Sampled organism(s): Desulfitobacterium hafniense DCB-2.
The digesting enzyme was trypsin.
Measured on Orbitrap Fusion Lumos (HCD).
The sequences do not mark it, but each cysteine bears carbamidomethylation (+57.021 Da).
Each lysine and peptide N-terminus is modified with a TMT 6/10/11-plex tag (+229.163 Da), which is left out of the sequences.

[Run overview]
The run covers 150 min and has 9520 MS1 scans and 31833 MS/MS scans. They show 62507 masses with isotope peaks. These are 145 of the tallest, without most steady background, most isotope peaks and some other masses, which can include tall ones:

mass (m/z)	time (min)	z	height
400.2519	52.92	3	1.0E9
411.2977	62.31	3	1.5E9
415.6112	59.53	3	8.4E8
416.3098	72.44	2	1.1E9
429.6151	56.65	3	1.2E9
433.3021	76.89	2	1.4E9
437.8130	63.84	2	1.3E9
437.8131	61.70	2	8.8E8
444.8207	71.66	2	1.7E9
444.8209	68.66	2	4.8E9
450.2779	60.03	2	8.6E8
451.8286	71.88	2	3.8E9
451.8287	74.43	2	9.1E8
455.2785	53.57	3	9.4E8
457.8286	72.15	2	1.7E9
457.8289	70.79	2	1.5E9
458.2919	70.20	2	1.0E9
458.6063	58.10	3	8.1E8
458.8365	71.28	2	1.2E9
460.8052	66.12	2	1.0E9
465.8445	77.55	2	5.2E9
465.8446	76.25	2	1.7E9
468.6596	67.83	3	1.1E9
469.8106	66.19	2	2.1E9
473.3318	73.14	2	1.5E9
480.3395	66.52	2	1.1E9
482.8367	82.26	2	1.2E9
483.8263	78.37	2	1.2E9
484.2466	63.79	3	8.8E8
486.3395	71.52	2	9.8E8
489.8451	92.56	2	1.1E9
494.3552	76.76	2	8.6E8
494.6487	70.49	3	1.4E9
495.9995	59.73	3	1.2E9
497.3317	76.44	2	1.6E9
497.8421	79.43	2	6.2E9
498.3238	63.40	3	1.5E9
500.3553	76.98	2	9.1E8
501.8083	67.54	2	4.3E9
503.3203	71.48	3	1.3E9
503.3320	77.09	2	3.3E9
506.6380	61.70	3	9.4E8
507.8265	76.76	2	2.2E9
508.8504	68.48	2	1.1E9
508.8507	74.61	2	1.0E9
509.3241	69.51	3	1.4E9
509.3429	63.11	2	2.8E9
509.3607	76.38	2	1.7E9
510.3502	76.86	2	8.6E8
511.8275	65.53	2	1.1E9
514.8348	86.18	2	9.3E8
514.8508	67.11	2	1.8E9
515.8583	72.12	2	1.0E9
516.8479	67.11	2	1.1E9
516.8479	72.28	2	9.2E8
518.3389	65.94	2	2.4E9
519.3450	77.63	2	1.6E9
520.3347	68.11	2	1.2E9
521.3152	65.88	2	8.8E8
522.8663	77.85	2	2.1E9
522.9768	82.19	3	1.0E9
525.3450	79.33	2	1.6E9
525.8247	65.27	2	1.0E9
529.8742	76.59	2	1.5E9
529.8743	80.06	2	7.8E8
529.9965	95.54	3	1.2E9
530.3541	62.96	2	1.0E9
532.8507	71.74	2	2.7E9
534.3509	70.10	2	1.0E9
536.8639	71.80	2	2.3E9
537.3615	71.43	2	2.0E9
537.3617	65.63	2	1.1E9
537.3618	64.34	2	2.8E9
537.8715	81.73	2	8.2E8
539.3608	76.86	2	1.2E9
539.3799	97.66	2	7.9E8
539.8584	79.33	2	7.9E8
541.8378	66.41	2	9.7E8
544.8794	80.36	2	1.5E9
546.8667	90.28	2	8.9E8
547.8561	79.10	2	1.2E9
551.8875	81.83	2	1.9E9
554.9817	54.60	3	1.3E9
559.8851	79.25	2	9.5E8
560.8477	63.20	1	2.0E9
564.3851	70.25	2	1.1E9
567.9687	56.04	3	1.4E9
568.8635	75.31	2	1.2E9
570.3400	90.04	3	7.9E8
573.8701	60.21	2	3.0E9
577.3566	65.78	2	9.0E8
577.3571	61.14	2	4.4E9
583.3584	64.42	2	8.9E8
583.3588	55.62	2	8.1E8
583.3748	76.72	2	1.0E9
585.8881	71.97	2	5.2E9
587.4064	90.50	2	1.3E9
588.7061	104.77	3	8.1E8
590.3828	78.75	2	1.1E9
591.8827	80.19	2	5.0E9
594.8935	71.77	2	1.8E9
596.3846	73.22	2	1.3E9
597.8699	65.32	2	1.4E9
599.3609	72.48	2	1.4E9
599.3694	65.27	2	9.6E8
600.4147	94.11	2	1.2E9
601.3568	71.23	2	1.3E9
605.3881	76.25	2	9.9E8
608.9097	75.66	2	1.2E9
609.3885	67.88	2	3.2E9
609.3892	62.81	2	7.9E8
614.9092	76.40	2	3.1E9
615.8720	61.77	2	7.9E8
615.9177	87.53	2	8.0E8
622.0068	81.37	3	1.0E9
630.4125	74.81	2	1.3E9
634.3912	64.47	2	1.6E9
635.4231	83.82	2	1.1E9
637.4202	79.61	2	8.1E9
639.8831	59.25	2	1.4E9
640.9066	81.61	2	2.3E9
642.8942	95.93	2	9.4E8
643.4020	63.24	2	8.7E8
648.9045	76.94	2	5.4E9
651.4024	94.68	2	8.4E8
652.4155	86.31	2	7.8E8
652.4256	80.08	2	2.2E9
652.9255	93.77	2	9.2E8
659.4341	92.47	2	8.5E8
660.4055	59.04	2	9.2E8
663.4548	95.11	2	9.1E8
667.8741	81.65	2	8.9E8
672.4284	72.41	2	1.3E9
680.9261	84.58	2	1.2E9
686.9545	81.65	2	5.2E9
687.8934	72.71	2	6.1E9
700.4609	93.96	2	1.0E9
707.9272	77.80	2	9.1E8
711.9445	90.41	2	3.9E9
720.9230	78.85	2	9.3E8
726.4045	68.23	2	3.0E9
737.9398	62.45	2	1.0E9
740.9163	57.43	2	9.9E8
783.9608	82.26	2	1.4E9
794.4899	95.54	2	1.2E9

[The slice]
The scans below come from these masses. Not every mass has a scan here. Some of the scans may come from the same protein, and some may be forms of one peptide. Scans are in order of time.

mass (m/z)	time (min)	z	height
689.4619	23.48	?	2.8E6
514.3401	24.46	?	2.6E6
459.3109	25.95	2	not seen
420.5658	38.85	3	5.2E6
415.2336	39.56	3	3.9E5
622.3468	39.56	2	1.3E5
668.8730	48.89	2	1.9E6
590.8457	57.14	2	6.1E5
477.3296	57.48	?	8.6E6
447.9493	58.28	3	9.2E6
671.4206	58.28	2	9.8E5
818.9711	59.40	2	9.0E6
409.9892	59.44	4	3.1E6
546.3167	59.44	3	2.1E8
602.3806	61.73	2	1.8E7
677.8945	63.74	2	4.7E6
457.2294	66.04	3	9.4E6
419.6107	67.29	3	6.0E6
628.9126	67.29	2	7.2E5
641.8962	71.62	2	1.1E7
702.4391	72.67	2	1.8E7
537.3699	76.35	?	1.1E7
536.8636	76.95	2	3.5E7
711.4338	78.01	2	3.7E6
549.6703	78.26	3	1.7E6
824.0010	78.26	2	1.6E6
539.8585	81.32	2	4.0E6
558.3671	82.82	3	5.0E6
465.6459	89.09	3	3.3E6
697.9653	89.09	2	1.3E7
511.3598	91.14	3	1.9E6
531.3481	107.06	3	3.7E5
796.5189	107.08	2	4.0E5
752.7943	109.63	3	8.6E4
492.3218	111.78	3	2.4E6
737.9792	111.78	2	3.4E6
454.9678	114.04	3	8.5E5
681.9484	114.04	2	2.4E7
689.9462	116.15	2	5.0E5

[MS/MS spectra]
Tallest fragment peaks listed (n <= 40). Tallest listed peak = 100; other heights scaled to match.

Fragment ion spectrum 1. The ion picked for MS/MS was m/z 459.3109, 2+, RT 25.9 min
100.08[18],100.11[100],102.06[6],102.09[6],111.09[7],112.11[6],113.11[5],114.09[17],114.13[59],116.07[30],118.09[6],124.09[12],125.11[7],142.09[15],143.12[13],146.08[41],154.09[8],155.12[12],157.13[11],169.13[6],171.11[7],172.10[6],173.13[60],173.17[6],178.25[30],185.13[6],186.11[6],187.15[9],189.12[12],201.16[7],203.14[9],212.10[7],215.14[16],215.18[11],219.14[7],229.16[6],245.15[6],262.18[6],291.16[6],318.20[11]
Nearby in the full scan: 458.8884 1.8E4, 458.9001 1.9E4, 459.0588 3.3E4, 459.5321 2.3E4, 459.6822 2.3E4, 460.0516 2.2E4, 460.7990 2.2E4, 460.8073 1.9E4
Assigned peaks: -
Call: no peptide assigned

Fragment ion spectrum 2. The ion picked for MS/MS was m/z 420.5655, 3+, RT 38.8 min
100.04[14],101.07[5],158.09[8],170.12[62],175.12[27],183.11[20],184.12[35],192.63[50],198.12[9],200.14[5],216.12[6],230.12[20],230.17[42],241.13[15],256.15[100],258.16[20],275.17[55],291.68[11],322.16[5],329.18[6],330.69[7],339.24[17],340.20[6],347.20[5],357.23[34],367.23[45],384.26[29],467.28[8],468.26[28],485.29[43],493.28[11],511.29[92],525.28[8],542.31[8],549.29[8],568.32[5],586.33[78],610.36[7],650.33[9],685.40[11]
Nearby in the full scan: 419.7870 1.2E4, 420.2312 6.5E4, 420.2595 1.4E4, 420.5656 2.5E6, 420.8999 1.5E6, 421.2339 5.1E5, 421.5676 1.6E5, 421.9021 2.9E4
Assigned peaks: -
Call: unassigned

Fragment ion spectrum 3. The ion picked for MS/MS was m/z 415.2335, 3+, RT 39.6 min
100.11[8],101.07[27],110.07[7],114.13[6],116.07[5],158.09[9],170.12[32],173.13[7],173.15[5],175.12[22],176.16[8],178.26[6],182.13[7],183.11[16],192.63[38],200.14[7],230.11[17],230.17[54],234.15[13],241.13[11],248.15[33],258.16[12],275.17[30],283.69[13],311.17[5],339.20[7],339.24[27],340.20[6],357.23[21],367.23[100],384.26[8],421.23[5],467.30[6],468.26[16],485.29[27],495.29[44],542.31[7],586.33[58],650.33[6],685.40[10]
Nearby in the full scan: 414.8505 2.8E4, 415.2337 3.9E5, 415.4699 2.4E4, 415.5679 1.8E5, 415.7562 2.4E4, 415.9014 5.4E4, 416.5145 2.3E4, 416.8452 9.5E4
Assigned peaks: 175.12 = y1 +R, 421.23 = y3 +VM(ox), 650.33 = y5 +TQ, 367.23 = b1 +H, 495.29 = b2 +Q, 248.15 = b2++, 158.09 = y1-NH3, 258.16 = y2-CH4SO, 357.23 = y3-CH4SO, 485.29 = y4-CH4SO, 586.33 = y5-CH4SO, 685.40 = y6-CH4SO, 339.20 = b4-H2O++, 339.24 = a1, 467.30 = a2, 101.07 = Imm-Q, 110.07 = Imm-H, 230.17 = cleaved tag
Call: HQVTQVM(ox)R 99%

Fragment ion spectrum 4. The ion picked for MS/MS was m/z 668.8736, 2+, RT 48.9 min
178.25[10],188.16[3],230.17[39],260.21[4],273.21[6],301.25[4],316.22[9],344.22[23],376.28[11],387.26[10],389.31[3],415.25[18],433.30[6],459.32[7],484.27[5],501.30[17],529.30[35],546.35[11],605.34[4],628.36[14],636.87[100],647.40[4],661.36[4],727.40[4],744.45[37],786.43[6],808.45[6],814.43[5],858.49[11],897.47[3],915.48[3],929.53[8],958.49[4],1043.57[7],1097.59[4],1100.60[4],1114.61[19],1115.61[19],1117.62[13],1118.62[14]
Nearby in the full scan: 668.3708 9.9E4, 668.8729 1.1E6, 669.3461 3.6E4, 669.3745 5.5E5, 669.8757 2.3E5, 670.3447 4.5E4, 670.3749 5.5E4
Assigned peaks: 376.28 = y1 +K, 808.45 = y5, 344.22 = b1 +N, 415.25 = b2 +A, 529.30 = b3 +N, 727.40 = b5 +PT, 814.43 = b6 +S, 459.32 = y2-CH4SO, 546.35 = y3-CH4SO, 647.40 = y4-CH4SO, 744.45 = y5-CH4SO, 858.49 = y6-CH4SO, 929.53 = y7-CH4SO, 897.47 = b7-CH4SO, 316.22 = a1, 387.26 = a2, 501.30 = a3, 786.43 = a6, 636.87 = parent-CH4SO++, 230.17 = cleaved tag
Call: NANPTSM(ox)K 99%

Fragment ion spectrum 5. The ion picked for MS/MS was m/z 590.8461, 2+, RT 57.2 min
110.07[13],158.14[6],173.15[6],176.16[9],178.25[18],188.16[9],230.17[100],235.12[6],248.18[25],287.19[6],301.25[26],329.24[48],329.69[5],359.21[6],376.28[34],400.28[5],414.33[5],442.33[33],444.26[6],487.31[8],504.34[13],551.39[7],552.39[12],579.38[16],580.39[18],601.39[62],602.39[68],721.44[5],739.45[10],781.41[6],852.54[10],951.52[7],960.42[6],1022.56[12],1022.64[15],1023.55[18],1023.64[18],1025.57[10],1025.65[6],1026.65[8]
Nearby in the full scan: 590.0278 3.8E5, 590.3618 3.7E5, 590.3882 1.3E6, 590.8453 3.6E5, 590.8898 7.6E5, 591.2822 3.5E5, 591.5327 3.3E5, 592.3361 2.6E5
Assigned peaks: 376.28 = y1 +K, 781.41 = y5, 287.19 = b1 +G, 400.28 = b2 +L, 487.31 = b3 +S, 230.17 = cleaved tag
Call: GLSCGTK 90%

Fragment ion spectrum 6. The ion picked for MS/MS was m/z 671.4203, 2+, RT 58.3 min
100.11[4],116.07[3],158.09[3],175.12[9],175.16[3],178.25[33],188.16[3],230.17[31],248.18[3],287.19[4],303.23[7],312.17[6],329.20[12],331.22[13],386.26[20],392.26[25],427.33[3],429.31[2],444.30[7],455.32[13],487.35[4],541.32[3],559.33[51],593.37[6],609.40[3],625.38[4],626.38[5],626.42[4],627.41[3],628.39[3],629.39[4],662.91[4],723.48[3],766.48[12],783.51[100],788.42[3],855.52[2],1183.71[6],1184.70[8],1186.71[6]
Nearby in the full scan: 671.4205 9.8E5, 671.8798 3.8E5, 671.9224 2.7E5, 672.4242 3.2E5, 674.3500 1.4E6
Assigned peaks: 175.12 = y1 +R, 329.20 = y3 +PG, 783.51 = y5 +PK, 392.26 = y5++, 331.22 = b1 +T, 444.30 = b2 +L, 559.33 = b3 +D, 158.09 = y1-NH3, 312.17 = y3-NH3, 766.48 = y5-NH3, 541.32 = b3-H2O, 303.23 = a1, 662.91 = parent-NH3++, 427.33 = int PK-CO, 455.32 = int PK, 609.40 = int PKPG, 230.17 = cleaved tag
Call: TLDPKPGR 90%

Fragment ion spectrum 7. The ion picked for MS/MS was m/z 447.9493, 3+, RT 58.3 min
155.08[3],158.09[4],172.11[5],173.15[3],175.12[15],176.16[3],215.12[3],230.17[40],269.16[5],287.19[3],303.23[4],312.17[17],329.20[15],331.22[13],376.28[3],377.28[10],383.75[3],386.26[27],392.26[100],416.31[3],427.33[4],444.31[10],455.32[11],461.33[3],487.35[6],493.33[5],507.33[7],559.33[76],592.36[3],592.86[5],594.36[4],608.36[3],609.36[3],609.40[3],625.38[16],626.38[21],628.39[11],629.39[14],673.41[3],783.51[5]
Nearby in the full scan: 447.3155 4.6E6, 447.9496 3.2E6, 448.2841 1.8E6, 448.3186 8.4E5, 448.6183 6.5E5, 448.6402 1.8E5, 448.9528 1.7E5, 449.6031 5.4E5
The same neutral mass as scan 6, at another charge and at about the same time. Shared peaks include that scan's b1, b2, b3, y1, y3, y5 and y5++.
Assigned peaks: 175.12 = y1 +R, 329.20 = y3 +PG, 783.51 = y5 +PK, 392.26 = y5++, 331.22 = b1 +T, 444.31 = b2 +L, 559.33 = b3 +D, 507.33 = b5++ +PK, 158.09 = y1-NH3, 215.12 = y2-NH3, 312.17 = y3-NH3, 383.75 = y5-NH3++, 303.23 = a1, 416.31 = a2, 155.08 = int PG, 427.33 = int PK-CO, 455.32 = int PK, 609.40 = int PKPG, 230.17 = cleaved tag
Call: TLDPKPGR 99%

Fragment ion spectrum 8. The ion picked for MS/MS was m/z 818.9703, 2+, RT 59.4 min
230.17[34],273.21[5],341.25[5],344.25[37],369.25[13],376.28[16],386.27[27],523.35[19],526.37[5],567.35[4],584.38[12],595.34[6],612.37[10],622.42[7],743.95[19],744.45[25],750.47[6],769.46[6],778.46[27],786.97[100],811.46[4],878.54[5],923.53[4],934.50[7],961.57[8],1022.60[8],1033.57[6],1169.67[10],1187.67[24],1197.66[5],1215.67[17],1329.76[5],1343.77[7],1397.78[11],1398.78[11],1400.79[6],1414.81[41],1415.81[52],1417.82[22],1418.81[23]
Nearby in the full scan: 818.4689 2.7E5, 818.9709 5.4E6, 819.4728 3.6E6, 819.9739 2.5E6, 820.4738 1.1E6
Assigned peaks: 376.28 = y1 +K, 523.35 = y2 +F, 622.42 = y3 +V, 750.47 = y4 +Q, 878.54 = y5 +Q, 386.27 = b1 +R, 612.37 = b3 +PE, 961.57 = y6-CH4SO, 1187.67 = y8-CH4SO, 595.34 = b3-NH3, 1197.66 = b8-CH4SO, 584.38 = a3, 786.97 = parent-CH4SO++, 230.17 = cleaved tag
Call: RPEM(ox)QQVFK 99%

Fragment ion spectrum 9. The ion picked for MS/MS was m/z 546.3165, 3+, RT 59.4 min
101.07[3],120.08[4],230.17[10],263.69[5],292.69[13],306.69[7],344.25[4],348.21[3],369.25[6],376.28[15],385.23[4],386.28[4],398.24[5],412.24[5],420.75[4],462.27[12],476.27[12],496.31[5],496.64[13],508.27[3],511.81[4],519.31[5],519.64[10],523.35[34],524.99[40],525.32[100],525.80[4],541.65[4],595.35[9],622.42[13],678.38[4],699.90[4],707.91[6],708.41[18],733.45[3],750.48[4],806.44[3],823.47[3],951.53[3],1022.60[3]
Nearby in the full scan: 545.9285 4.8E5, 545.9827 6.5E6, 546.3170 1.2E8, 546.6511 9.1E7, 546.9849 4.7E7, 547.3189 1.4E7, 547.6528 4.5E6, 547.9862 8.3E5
Same neutral mass as scan 8, in a different charge state and at about the same time. Recurring here: scan 8's b1, y1, y2, y3 and y4.
Assigned peaks: 376.28 = y1 +K, 523.35 = y2 +F, 622.42 = y3 +V, 750.48 = y4 +Q, 386.28 = b1 +R, 306.69 = b3++ +PE, 508.27 = b6++ +M(ox)QQ, 733.45 = y4-NH3, 595.35 = b3-NH3, 823.47 = b5-CH4SO, 951.53 = b6-CH4SO, 524.99 = parent-CH4SO+++, 101.07 = Imm-Q, 120.08 = Imm-F, 230.17 = cleaved tag
Call: RPEM(ox)QQVFK 99%

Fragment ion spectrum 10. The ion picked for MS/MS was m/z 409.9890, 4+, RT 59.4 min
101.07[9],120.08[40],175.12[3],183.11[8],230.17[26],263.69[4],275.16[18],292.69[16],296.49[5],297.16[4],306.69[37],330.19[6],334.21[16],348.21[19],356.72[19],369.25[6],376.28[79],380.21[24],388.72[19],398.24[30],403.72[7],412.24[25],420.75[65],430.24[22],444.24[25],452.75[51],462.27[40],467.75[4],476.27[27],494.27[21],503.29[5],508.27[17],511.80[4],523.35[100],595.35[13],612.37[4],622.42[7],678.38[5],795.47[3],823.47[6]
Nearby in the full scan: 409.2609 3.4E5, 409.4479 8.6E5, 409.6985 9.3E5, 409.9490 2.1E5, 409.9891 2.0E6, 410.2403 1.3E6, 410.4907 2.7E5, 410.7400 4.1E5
Same neutral mass as scan 9, at another charge and at about the same time. The peaks in common include scan 9's b3++, b6++, y1, y2 and y3.
Assigned peaks: 376.28 = y1 +K, 523.35 = y2 +F, 622.42 = y3 +V, 612.37 = b3 +RPE, 306.69 = b3++, 380.21 = b4++ +M(ox), 444.24 = b5++ +Q, 508.27 = b6++ +Q, 595.35 = b3-NH3, 823.47 = b5-CH4SO, 101.07 = Imm-Q, 120.08 = Imm-F, 230.17 = cleaved tag
Call: RPEM(ox)QQVFK 99%

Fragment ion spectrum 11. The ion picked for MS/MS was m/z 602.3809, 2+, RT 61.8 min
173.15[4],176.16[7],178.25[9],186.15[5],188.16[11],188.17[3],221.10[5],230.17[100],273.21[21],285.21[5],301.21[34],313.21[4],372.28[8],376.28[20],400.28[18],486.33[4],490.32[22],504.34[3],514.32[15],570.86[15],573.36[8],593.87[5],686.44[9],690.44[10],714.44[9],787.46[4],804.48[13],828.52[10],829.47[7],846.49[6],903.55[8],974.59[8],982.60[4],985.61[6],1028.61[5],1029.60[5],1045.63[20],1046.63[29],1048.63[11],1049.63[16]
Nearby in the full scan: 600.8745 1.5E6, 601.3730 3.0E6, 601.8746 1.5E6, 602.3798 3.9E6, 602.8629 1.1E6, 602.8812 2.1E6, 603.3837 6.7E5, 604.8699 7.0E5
Assigned peaks: 376.28 = y1 +K, 490.32 = y2 +N, 690.44 = y4 +SI, 804.48 = y5 +N, 903.55 = y6 +V, 301.21 = b1 +A, 400.28 = b2 +V, 514.32 = b3 +N, 714.44 = b5 +SI, 787.46 = y5-NH3, 273.21 = a1, 372.28 = a2, 486.33 = a3, 686.44 = a5, 593.87 = parent-NH3++, 230.17 = cleaved tag
Call: AVNSINK 98%

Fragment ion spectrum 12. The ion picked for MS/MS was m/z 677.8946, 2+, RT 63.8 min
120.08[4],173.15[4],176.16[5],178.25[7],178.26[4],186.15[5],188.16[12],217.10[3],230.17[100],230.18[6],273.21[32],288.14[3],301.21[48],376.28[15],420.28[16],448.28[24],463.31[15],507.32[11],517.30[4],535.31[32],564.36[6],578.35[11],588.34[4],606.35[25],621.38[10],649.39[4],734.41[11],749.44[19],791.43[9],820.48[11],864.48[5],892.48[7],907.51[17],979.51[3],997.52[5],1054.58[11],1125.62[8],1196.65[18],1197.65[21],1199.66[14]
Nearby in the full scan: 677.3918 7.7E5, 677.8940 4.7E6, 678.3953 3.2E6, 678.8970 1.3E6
Assigned peaks: 376.28 = y1 +K, 463.31 = y2 +S, 564.36 = y3 +T, 621.38 = y4 +G, 749.44 = y6 +AG, 820.48 = y7 +A, 907.51 = y8 +S, 1054.58 = y9 +F, 301.21 = b1 +A, 448.28 = b2 +F, 535.31 = b3 +S, 606.35 = b4 +A, 734.41 = b6 +AG, 791.43 = b7 +G, 892.48 = b8 +T, 979.51 = b9 +S, 517.30 = b3-H2O, 588.34 = b4-H2O, 273.21 = a1, 420.28 = a2, 507.32 = a3, 578.35 = a4, 864.48 = a8, 120.08 = Imm-F, 230.17 = cleaved tag
Call: AFSAAGGTSK 99%

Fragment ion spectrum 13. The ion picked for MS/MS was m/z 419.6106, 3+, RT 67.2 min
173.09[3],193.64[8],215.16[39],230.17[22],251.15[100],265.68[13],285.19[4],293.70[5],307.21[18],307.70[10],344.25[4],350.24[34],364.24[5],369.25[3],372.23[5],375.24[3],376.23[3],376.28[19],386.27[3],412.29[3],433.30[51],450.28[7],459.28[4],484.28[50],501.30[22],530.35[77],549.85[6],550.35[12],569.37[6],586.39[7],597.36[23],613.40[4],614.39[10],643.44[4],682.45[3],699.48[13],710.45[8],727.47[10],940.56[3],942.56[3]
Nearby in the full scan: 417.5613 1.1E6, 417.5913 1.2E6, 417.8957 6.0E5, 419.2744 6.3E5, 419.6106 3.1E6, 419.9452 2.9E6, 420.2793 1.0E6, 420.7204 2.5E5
Assigned peaks: 376.28 = y1 +K, 433.30 = y2 +G, 530.35 = y3 +P, 265.68 = y3++, 643.44 = y4 +L, 386.27 = b1 +R, 193.64 = b1++, 501.30 = b2 +D, 251.15 = b2++, 614.39 = b3 +I, 307.70 = b3++, 727.47 = b4 +L, 364.24 = b4++, 484.28 = b2-NH3, 597.36 = b3-NH3, 710.45 = b4-NH3, 586.39 = a3, 699.48 = a4, 230.17 = cleaved tag
Call: RDILPGK 99%

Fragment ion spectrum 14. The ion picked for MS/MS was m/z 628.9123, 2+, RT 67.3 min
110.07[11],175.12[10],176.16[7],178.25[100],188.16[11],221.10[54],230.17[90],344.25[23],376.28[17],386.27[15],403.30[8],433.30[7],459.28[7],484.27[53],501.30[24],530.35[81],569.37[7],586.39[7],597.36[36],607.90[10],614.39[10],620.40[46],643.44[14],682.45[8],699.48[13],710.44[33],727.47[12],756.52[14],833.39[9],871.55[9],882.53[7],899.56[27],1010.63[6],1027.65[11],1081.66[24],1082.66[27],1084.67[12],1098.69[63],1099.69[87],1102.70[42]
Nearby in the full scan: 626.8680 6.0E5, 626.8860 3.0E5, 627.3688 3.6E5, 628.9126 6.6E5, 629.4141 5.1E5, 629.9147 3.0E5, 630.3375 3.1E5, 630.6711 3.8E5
The same neutral mass as scan 13, at another charge and at about the same time. Recurring here: scan 13's b1, b2, b3, b4, y1, y2, y3 and y4.
Assigned peaks: 376.28 = y1 +K, 433.30 = y2 +G, 530.35 = y3 +P, 643.44 = y4 +L, 756.52 = y5 +I, 871.55 = y6 +D, 386.27 = b1 +R, 501.30 = b2 +D, 614.39 = b3 +I, 727.47 = b4 +L, 484.27 = b2-NH3, 597.36 = b3-NH3, 710.44 = b4-NH3, 586.39 = a3, 699.48 = a4, 620.40 = parent-NH3++, 230.17 = cleaved tag
Call: RDILPGK 99%

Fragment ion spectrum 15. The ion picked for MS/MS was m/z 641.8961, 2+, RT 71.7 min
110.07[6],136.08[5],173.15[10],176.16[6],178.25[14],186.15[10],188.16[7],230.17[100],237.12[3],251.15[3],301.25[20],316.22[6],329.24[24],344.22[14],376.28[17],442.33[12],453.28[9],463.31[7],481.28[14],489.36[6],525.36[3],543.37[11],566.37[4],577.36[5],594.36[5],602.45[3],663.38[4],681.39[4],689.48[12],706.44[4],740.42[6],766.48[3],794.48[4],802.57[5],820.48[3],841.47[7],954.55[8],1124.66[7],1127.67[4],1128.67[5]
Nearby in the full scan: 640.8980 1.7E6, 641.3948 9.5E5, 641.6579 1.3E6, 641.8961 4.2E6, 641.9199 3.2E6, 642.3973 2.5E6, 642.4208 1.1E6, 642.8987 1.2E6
Assigned peaks: 376.28 = y1 +K, 463.31 = y2 +S, 577.36 = y3 +N, 740.42 = y4 +Y, 841.47 = y5 +T, 954.55 = y6 +L, 329.24 = b1 +V, 442.33 = b2 +L, 543.37 = b3 +T, 706.44 = b4 +Y, 820.48 = b5 +N, 525.36 = b3-H2O, 301.25 = a1, 136.08 = Imm-Y, 230.17 = cleaved tag
Call: VLTYNSK 99%

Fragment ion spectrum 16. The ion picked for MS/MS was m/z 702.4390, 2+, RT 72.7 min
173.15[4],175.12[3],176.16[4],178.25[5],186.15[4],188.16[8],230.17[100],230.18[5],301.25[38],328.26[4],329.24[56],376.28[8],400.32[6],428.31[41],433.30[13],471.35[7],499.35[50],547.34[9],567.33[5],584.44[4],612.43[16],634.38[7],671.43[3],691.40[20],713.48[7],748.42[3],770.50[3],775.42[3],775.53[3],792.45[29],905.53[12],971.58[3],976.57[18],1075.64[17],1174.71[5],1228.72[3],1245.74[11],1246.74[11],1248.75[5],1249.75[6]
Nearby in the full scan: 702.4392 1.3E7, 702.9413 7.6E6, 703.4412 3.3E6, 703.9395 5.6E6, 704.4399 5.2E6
Assigned peaks: 376.28 = y1 +K, 433.30 = y2 +G, 547.34 = y3 +N, 634.38 = y4 +S, 691.40 = y5 +G, 792.45 = y6 +T, 905.53 = y7 +I, 976.57 = y8 +A, 1075.64 = y9 +V, 329.24 = b1 +V, 428.31 = b2 +V, 499.35 = b3 +A, 612.43 = b4 +I, 713.48 = b5 +T, 770.50 = b6 +G, 971.58 = b8 +SN, 775.42 = y6-NH3, 301.25 = a1, 400.32 = a2, 471.35 = a3, 584.44 = a4, 230.17 = cleaved tag
Call: VVAITGSNGK 99%

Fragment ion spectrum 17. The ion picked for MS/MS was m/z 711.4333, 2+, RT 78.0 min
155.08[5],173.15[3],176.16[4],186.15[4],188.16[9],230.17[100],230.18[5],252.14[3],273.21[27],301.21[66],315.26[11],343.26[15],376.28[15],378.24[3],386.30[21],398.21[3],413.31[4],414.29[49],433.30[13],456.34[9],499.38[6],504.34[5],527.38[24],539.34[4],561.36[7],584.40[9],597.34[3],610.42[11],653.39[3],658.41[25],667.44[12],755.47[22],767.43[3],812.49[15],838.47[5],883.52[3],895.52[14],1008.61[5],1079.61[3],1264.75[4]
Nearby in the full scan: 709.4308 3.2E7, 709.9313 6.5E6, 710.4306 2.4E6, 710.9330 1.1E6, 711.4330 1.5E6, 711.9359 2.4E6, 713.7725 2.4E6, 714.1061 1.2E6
Assigned peaks: 376.28 = y1 +K, 539.34 = y2 +Y, 653.39 = y3 +N, 767.43 = y4 +N, 838.47 = y5 +A, 1079.61 = y7 +LQ, 343.26 = b1 +L, 456.34 = b2 +L, 584.40 = b3 +Q, 883.52 = b6 +ANN, 315.26 = a1, 230.17 = cleaved tag
Call: LLQANNYK 90%

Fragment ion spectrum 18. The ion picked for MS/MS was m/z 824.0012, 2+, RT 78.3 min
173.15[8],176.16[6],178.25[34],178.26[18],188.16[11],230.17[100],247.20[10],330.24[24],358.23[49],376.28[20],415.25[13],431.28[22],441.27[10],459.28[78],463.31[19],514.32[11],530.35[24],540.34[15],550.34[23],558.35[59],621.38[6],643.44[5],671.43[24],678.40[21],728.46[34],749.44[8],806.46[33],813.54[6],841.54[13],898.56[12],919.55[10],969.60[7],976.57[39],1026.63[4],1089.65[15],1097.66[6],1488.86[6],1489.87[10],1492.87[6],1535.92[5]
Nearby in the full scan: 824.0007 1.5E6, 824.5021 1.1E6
Assigned peaks: 376.28 = y1 +K, 463.31 = y2 +S, 550.34 = y3 +S, 621.38 = y4 +A, 678.40 = y5 +G, 749.44 = y6 +A, 806.46 = y7 +G, 919.55 = y8 +L, 976.57 = y9 +G, 1089.65 = y10 +I, 358.23 = b1 +Q, 459.28 = b2 +T, 558.35 = b3 +V, 671.43 = b4 +I, 728.46 = b5 +G, 841.54 = b6 +L, 898.56 = b7 +G, 969.60 = b8 +A, 1026.63 = b9 +G, 1097.66 = b10 +A, 441.27 = b2-H2O, 540.34 = b3-H2O, 330.24 = a1, 431.28 = a2, 530.35 = a3, 643.44 = a4, 813.54 = a6, 230.17 = cleaved tag
Call: QTVIGLGAGASSK 99%

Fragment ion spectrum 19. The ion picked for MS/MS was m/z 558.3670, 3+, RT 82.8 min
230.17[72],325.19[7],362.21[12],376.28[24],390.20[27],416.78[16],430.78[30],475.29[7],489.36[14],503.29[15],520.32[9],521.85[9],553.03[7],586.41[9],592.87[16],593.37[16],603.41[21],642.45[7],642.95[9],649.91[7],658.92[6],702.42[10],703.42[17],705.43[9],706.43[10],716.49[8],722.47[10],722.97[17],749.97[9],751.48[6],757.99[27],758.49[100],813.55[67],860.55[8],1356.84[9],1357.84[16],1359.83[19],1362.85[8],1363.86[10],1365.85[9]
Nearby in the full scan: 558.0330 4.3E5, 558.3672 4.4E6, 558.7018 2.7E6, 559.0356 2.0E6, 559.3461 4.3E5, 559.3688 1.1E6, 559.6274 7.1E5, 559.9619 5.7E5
Assigned peaks: 376.28 = y1 +K, 489.36 = y2 +L, 603.41 = y3 +N, 716.49 = y4 +L, 813.55 = y5 +P, 642.45 = y7++ +LK, 390.20 = b1 +C, 503.29 = b2 +L, 860.55 = b3 +K, 430.78 = b3++, 592.87 = b6++ +PLN, 362.21 = a1, 475.29 = a2, 325.19 = int PLN, 230.17 = cleaved tag, 593.37 = b6++ isotope, 642.95 = y7++ isotope
Call: CLKPLNLK 99%

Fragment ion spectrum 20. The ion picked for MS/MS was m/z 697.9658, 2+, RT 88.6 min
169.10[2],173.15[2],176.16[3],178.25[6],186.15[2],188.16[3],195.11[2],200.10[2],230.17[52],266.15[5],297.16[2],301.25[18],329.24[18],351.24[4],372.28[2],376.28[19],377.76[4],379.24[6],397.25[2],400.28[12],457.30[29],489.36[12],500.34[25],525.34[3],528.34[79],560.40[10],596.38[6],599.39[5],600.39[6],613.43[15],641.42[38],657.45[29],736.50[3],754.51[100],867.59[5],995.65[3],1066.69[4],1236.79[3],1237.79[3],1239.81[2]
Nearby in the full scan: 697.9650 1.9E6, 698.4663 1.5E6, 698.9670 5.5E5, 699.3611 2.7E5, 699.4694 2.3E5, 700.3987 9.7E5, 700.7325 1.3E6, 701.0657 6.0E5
Assigned peaks: 376.28 = y1 +K, 489.36 = y2 +L, 560.40 = y3 +A, 657.45 = y4 +P, 754.51 = y5 +P, 377.76 = y5++, 867.59 = y6 +I, 995.65 = y8 +GA, 1066.69 = y9 +A, 329.24 = b1 +V, 400.28 = b2 +A, 457.30 = b3 +G, 528.34 = b4 +A, 641.42 = b5 +I, 301.25 = a1, 372.28 = a2, 500.34 = a4, 613.43 = a5, 169.10 = int PA, 195.11 = int PP, 200.10 = int AGA, 266.15 = int PPA, 379.24 = int AIPP, 230.17 = cleaved tag
Call: VAGAIPPALK 99%

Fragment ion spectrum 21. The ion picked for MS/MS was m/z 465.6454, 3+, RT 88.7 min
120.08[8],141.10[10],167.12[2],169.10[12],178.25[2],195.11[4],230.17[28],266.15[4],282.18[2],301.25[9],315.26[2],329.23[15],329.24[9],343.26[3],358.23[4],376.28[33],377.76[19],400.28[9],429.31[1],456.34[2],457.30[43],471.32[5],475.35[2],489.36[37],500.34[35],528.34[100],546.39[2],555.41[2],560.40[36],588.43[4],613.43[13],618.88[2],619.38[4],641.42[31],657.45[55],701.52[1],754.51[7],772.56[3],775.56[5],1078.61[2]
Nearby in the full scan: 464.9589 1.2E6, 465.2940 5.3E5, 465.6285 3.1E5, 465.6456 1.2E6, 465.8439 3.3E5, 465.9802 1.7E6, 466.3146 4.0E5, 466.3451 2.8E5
The same neutral mass as scan 20, at another charge and at about the same time. Recurring here: scan 20's b4, b5, y1, y2, y3, y4, y5 and y5++.
Assigned peaks: 376.28 = y1 +K, 489.36 = y2 +L, 560.40 = y3 +A, 657.45 = y4 +P, 329.23 = y4++, 754.51 = y5 +P, 377.76 = y5++, 329.24 = b1 +V, 400.28 = b2 +A, 457.30 = b3 +G, 528.34 = b4 +A, 641.42 = b5 +I, 301.25 = a1, 429.31 = a3, 500.34 = a4, 613.43 = a5, 141.10 = int PA-CO, 167.12 = int PP-CO, 169.10 = int PA, 195.11 = int PP, 266.15 = int PPA, 282.18 = int AIP, 230.17 = cleaved tag
Call: VAGAIPPALK 99%

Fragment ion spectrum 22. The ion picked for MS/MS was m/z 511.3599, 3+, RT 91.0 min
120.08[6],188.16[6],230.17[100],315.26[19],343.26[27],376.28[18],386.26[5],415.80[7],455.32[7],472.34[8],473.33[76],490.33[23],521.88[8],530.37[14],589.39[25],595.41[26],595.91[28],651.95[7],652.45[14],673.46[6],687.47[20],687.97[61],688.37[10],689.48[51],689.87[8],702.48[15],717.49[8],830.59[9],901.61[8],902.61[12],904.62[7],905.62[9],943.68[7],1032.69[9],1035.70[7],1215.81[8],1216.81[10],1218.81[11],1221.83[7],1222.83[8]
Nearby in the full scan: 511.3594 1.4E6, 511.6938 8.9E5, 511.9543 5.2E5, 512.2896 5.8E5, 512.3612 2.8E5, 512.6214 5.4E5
Assigned peaks: 376.28 = y1 +K, 473.33 = y2 +P, 830.59 = y3 +K, 415.80 = y3++, 943.68 = y4 +I, 472.34 = y4++, 521.88 = y5++ +V, 595.41 = y6++ +F, 343.26 = b1 +I, 490.33 = b2 +F, 589.39 = b3 +V, 702.48 = b4 +I, 530.37 = b5++ +K, 455.32 = y2-H2O, 315.26 = a1, 717.49 = int FVIK, 120.08 = Imm-F, 230.17 = cleaved tag, 595.91 = y6++ isotope
Call: IFVIKPK 99%

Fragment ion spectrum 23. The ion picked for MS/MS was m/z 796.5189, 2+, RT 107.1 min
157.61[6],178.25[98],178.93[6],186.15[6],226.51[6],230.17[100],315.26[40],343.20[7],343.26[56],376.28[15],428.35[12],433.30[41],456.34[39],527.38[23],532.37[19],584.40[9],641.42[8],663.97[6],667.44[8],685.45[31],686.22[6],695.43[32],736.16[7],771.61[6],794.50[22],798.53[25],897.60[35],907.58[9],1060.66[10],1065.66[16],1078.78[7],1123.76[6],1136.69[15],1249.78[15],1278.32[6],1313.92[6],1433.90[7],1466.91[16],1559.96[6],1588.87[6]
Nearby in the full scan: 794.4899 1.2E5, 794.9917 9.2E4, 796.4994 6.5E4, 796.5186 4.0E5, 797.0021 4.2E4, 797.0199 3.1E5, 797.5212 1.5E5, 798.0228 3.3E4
Assigned peaks: 376.28 = y1 +K, 433.30 = y2 +G, 532.37 = y3 +V, 695.43 = y4 +Y, 794.50 = y5 +V, 907.58 = y6 +L, 1065.66 = y8 +GT, 1136.69 = y9 +A, 1249.78 = y10 +I, 343.26 = b1 +I, 456.34 = b2 +I, 527.38 = b3 +A, 584.40 = b4 +G, 685.45 = b5 +T, 798.53 = b6 +L, 897.60 = b7 +V, 1060.66 = b8 +Y, 667.44 = b5-H2O, 315.26 = a1, 428.35 = a2, 343.20 = int IAGT, 230.17 = cleaved tag
Call: IIAGTLVYVGK 99%

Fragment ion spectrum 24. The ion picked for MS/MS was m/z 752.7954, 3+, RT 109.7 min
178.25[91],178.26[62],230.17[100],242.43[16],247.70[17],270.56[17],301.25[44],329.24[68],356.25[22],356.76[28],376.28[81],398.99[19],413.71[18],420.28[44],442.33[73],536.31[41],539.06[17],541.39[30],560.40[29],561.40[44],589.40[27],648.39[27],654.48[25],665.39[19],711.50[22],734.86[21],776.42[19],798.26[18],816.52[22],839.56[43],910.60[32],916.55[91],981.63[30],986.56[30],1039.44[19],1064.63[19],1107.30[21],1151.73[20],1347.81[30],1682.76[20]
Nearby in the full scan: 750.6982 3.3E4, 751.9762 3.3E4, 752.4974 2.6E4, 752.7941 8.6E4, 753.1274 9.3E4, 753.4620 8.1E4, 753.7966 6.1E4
Assigned peaks: 376.28 = y1 +K, 560.40 = y3 +AL, 816.52 = y6 +GQA, 329.24 = b1 +V, 442.33 = b2 +I, 541.39 = b3 +V, 654.48 = b4 +I, 711.50 = b5 +G, 839.56 = b7 +AG, 910.60 = b8 +A, 981.63 = b9 +A, 301.25 = a1, 230.17 = cleaved tag
Call: VIVIGAGAAGLM(ox)AAGQAALK 99%

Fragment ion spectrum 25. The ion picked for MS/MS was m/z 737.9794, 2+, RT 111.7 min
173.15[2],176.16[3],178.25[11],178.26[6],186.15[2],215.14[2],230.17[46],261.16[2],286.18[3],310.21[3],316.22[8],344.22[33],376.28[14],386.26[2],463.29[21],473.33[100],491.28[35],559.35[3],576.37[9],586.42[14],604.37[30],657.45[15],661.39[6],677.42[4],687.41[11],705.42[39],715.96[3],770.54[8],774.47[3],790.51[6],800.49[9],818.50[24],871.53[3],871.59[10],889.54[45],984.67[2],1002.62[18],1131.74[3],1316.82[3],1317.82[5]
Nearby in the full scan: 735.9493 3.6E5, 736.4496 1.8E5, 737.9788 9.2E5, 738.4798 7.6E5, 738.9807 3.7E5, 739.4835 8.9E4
Assigned peaks: 376.28 = y1 +K, 473.33 = y2 +P, 586.42 = y3 +L, 657.45 = y4 +A, 770.54 = y5 +I, 871.59 = y6 +T, 984.67 = y7 +L, 1131.74 = y8 +F, 344.22 = b1 +N, 491.28 = b2 +F, 604.37 = b3 +L, 705.42 = b4 +T, 818.50 = b5 +I, 889.54 = b6 +A, 1002.62 = b7 +L, 687.41 = b4-H2O, 800.49 = b5-H2O, 871.53 = b6-H2O, 316.22 = a1, 463.29 = a2, 576.37 = a3, 677.42 = a4, 790.51 = a5, 215.14 = int LT, 261.16 = int FL, 286.18 = int TIA, 230.17 = cleaved tag
Call: NFLTIALPK 99%

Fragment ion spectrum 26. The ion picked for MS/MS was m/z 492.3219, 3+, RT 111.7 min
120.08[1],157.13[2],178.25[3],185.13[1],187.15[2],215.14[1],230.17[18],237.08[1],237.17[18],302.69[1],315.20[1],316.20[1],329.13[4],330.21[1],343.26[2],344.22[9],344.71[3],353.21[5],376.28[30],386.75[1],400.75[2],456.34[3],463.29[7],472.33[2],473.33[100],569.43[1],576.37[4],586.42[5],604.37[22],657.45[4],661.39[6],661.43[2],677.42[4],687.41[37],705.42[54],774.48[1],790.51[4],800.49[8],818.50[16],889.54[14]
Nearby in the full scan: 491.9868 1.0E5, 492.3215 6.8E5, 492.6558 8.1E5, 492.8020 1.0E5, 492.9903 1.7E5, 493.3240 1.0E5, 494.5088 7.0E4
Same neutral mass as scan 25, at another charge and at about the same time. Shared peaks include that scan's b3, b4, b5, b6, y1, y2, y3 and y4.
Assigned peaks: 376.28 = y1 +K, 473.33 = y2 +P, 237.17 = y2++, 586.42 = y3 +L, 657.45 = y4 +A, 344.22 = b1 +N, 604.37 = b3 +FL, 705.42 = b4 +T, 818.50 = b5 +I, 889.54 = b6 +A, 687.41 = b4-H2O, 800.49 = b5-H2O, 463.29 = a2, 576.37 = a3, 677.42 = a4, 790.51 = a5, 157.13 = int IA-CO, 185.13 = int IA, 187.15 = int LT-CO, 215.14 = int LT, 120.08 = Imm-F, 230.17 = cleaved tag
Call: NFLTIALPK 99%

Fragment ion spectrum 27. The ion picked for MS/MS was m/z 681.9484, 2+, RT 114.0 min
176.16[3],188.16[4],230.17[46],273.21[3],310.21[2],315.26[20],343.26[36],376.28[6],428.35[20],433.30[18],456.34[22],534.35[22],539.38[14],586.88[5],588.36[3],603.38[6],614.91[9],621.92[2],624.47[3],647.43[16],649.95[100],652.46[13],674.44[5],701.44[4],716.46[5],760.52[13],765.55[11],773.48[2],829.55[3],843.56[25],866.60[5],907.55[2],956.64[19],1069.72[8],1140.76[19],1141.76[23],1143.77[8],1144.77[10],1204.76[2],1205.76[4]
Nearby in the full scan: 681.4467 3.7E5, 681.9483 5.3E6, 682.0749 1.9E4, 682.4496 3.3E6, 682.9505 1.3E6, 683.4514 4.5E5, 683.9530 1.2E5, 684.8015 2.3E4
Assigned peaks: 376.28 = y1 +K, 433.30 = y2 +G, 534.35 = y3 +T, 647.43 = y4 +L, 760.52 = y5 +L, 907.55 = y6 +M(ox), 343.26 = b1 +L, 456.34 = b2 +I, 603.38 = b3 +M(ox), 716.46 = b4 +L, 829.55 = b5 +L, 843.56 = y6-CH4SO, 956.64 = y7-CH4SO, 539.38 = b3-CH4SO, 652.46 = b4-CH4SO, 765.55 = b5-CH4SO, 866.60 = b6-CH4SO, 315.26 = a1, 428.35 = a2, 649.95 = parent-CH4SO++, 230.17 = cleaved tag
Call: LIM(ox)LLTGK 99%

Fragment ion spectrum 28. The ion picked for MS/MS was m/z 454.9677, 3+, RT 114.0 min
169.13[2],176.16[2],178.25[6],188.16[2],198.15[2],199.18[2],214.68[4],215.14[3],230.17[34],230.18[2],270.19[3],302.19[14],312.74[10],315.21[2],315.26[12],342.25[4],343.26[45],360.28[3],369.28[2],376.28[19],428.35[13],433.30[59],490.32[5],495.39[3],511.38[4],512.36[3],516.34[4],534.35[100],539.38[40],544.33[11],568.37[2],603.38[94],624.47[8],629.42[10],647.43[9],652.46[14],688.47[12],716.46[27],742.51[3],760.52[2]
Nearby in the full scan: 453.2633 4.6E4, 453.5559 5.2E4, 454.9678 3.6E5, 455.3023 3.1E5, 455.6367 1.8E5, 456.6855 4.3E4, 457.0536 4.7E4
Same neutral mass as scan 27, at another charge and at about the same time. Shared peaks include scan 27's b1, b3, b4, y1, y2, y3, y4 and y5.
Assigned peaks: 376.28 = y1 +K, 433.30 = y2 +G, 534.35 = y3 +T, 647.43 = y4 +L, 760.52 = y5 +L, 343.26 = b1 +L, 603.38 = b3 +IM(ox), 716.46 = b4 +L, 516.34 = y3-H2O, 629.42 = y4-H2O, 315.21 = y4-H2O++, 742.51 = y5-H2O, 539.38 = b3-CH4SO, 652.46 = b4-CH4SO, 315.26 = a1, 428.35 = a2, 688.47 = a4, 215.14 = int LT, 230.17 = cleaved tag
Call: LIM(ox)LLTGK 99%

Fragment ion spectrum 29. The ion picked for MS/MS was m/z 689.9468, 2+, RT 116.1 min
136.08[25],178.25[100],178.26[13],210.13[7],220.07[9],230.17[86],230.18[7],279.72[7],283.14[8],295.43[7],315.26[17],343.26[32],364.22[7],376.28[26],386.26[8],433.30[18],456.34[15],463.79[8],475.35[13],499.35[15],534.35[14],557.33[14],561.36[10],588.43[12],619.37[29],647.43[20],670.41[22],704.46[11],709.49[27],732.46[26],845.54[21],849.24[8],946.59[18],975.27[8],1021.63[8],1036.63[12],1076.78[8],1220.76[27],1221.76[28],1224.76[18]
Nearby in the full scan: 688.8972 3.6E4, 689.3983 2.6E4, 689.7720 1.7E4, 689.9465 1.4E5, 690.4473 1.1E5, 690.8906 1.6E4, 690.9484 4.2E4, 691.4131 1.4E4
Relative to scan 27, the neutral mass is about 16.00 Da heavier. The peaks in common include that scan's b1, b2, y1, y2, y3 and y4. Shifted by that mass: scan 27's b3 to 619.37, b4 to 732.46, b5 to 845.54.
Assigned peaks: 376.28 = y1 +K, 433.30 = y2 +G, 534.35 = y3 +T, 647.43 = y4 +L, 1036.63 = y7 +IM(diox)L, 343.26 = b1 +L, 456.34 = b2 +I, 619.37 = b3 +M(diox), 732.46 = b4 +L, 845.54 = b5 +L, 946.59 = b6 +T, 315.26 = a1, 704.46 = a4, 230.17 = cleaved tag
Call: LIM(diox)LLTGK 90%

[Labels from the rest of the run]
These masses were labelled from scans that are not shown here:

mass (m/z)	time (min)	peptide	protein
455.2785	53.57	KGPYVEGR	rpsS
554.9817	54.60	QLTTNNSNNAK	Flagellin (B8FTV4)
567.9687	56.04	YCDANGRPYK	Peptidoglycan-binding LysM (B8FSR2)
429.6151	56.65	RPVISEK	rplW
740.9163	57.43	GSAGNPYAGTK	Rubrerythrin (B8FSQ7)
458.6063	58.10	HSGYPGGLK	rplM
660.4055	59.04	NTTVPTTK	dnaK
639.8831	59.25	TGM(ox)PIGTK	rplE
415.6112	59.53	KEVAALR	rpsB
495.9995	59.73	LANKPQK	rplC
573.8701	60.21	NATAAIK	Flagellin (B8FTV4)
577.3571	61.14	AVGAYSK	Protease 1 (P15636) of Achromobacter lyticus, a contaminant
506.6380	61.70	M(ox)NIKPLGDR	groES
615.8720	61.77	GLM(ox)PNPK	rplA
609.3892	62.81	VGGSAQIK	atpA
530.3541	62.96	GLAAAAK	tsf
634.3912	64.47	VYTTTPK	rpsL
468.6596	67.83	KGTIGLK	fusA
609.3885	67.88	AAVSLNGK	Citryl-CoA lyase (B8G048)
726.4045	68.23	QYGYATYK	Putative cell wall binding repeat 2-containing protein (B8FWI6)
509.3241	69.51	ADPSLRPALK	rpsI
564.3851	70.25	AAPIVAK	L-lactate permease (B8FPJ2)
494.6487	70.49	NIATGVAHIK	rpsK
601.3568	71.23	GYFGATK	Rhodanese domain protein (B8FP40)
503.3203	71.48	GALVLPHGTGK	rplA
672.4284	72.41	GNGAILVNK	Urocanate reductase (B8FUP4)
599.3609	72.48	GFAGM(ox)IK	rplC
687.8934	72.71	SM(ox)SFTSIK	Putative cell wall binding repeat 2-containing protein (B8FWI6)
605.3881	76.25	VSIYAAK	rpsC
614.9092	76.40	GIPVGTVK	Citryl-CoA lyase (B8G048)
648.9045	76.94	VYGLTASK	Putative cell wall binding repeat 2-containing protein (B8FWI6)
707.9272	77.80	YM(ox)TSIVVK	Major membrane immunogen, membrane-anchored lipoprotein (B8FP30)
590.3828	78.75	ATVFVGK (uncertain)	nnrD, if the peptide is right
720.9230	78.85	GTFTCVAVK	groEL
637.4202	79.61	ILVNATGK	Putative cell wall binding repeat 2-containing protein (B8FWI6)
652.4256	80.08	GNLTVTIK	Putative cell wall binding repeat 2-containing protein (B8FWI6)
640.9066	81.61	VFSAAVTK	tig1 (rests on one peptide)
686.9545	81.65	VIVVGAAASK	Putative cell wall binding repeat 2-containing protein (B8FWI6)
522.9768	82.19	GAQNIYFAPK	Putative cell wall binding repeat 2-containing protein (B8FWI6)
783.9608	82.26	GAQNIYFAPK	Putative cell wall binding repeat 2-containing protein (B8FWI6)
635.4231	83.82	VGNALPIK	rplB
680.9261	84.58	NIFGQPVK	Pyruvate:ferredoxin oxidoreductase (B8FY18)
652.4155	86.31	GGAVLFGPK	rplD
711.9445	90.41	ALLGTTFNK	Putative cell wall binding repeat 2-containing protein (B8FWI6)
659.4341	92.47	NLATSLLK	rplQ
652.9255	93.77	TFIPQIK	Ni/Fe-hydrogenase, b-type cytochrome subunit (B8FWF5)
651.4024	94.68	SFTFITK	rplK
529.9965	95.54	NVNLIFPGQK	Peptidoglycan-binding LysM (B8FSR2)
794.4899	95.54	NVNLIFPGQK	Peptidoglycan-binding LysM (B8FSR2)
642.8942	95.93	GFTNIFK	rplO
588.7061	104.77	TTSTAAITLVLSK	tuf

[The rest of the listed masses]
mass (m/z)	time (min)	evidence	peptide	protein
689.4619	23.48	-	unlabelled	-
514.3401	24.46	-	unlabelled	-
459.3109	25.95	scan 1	unlabelled	-
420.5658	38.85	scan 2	unlabelled	-
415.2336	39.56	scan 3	HQVTQVM(ox)R	aspS
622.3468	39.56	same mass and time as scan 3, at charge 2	HQVTQVM(ox)R	aspS
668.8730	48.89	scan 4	NANPTSM(ox)K	murF
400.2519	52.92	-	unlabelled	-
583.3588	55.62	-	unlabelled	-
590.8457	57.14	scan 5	GLSCGTK	Coproporphyrinogen dehydrogenase (B8FQT6)
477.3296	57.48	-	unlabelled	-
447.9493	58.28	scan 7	TLDPKPGR	RNA polymerase, sigma 54 subunit, RpoN (B8FXW3)
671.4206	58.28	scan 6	TLDPKPGR	RNA polymerase, sigma 54 subunit, RpoN (B8FXW3)
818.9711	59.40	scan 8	RPEM(ox)QQVFK	aspS
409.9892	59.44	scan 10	RPEM(ox)QQVFK	aspS
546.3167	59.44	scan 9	RPEM(ox)QQVFK	aspS
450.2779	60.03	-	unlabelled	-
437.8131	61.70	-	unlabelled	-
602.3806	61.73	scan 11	AVNSINK	HI0933 family protein (B8FPI5)
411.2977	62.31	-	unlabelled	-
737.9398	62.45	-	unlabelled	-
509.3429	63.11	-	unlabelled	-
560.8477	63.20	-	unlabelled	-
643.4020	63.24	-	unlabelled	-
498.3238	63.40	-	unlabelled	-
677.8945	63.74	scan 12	AFSAAGGTSK	truA
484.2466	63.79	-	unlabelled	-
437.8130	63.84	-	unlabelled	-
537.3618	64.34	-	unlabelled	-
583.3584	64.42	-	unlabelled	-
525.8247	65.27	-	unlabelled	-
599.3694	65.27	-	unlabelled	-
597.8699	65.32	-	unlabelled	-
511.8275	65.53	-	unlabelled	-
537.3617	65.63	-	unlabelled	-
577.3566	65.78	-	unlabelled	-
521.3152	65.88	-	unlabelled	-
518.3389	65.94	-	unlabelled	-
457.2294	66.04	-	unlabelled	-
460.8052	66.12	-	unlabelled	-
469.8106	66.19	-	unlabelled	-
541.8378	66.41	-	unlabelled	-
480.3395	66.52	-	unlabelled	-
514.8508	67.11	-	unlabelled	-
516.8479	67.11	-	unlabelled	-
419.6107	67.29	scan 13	RDILPGK	aspS
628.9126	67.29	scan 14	RDILPGK	aspS
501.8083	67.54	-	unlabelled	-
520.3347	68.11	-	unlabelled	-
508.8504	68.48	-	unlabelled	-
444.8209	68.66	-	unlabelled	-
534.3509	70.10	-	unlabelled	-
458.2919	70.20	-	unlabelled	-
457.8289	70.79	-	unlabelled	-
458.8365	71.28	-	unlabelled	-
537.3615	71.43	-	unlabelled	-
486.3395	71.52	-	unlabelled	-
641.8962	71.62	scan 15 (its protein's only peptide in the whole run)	VLTYNSK	Uncharacterized protein (B8FYV7) (rests on one peptide)
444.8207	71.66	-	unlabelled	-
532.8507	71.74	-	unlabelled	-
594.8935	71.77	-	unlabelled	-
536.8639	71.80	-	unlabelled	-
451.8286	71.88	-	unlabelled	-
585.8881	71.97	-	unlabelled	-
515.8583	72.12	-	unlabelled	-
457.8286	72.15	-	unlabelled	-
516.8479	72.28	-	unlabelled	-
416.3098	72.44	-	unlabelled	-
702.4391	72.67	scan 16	VVAITGSNGK	murF
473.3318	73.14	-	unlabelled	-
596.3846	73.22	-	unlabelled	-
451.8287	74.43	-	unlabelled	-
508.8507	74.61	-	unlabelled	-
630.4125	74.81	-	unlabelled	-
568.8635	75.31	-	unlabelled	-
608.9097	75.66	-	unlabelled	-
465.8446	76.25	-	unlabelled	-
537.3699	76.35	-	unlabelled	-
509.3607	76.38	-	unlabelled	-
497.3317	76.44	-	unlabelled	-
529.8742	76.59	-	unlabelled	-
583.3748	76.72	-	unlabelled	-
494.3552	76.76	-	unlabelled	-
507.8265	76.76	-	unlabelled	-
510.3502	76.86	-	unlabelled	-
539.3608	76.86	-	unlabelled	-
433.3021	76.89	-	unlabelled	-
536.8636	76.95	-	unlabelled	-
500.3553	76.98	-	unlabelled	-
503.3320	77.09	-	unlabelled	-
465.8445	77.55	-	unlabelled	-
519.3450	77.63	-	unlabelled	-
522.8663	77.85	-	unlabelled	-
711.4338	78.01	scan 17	LLQANNYK	Transcriptional regulator, XRE family (B8FPS8)
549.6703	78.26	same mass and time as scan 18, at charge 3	QTVIGLGAGASSK	Coproporphyrinogen dehydrogenase (B8FQT6)
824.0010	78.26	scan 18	QTVIGLGAGASSK	Coproporphyrinogen dehydrogenase (B8FQT6)
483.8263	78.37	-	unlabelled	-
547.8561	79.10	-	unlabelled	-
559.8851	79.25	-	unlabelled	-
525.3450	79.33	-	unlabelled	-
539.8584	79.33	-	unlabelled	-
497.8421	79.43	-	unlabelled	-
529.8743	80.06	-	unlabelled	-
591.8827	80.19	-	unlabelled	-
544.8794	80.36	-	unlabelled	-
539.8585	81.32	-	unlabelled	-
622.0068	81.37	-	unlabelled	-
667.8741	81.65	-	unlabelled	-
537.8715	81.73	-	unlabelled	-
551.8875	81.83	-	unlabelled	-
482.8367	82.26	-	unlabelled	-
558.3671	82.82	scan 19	CLKPLNLK	RNA polymerase, sigma 54 subunit, RpoN (B8FXW3)
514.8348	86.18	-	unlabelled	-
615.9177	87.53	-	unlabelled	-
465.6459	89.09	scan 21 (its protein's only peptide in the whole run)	VAGAIPPALK	Cytochrome c-type biogenesis protein CcsB (B8G2M5) (rests on one peptide)
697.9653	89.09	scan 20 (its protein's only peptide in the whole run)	VAGAIPPALK	Cytochrome c-type biogenesis protein CcsB (B8G2M5) (rests on one peptide)
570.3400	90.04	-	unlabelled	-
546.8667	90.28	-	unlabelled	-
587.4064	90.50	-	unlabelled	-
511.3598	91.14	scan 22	IFVIKPK	Transcriptional regulator, XRE family (B8FPS8)
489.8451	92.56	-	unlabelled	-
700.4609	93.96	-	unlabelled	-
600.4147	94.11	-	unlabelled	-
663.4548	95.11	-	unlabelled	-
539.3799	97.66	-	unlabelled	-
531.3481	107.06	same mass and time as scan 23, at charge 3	IIAGTLVYVGK	truA
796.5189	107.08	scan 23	IIAGTLVYVGK	truA
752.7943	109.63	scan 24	VIVIGAGAAGLM(ox)AAGQAALK	HI0933 family protein (B8FPI5)
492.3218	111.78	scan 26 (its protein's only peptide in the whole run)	NFLTIALPK	hisG (rests on one peptide)
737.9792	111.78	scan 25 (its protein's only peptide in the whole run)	NFLTIALPK	hisG (rests on one peptide)
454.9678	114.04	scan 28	LIM(ox)LLTGK	aspS
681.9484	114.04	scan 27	LIM(ox)LLTGK	aspS
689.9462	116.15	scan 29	LIM(diox)LLTGK	aspS

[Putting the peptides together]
- Scans 3, 8, 9, 10, 13, 14, 27, 28 and 29: 4 peptides of Aspartate--tRNA(Asp/Asn) ligase (aspS, B8FQR6). These scans cover residues 136-144, 147-154, 539-546 and 584-590 of its 592 residues.
- Scans 4 and 16: 2 peptides of UDP-N-acetylmuramoyl-tripeptide--D-alanyl-D-alanine ligase (murF, B8FT60). These scans cover residues 110-119 and 358-365 of its 482 residues.
- Scans 5 and 18: 2 peptides of Coproporphyrinogen dehydrogenase (Dhaf_3606, B8FQT6). These scans cover residues 69-75 and 459-471 of its 518 residues.
- Scans 6, 7 and 19: 2 peptides of RNA polymerase, sigma 54 subunit, RpoN (Dhaf_4719, B8FXW3). These scans cover residues 247-254 and 354-361 of its 467 residues.
- Scans 11 and 24: 2 peptides of HI0933 family protein (Dhaf_3399, B8FPI5). These scans cover residues 6-25 and 322-328 of its 419 residues.
- Scans 12 and 23: 2 peptides of tRNA pseudouridine synthase A (truA, B8FTY6). These scans cover residues 160-169 and 203-213 of its 271 residues.
- Scans 17 and 22: 2 peptides of Transcriptional regulator, XRE family (Dhaf_1696, B8FPS8). These scans cover residues 184-190 and 206-213 of its 371 residues.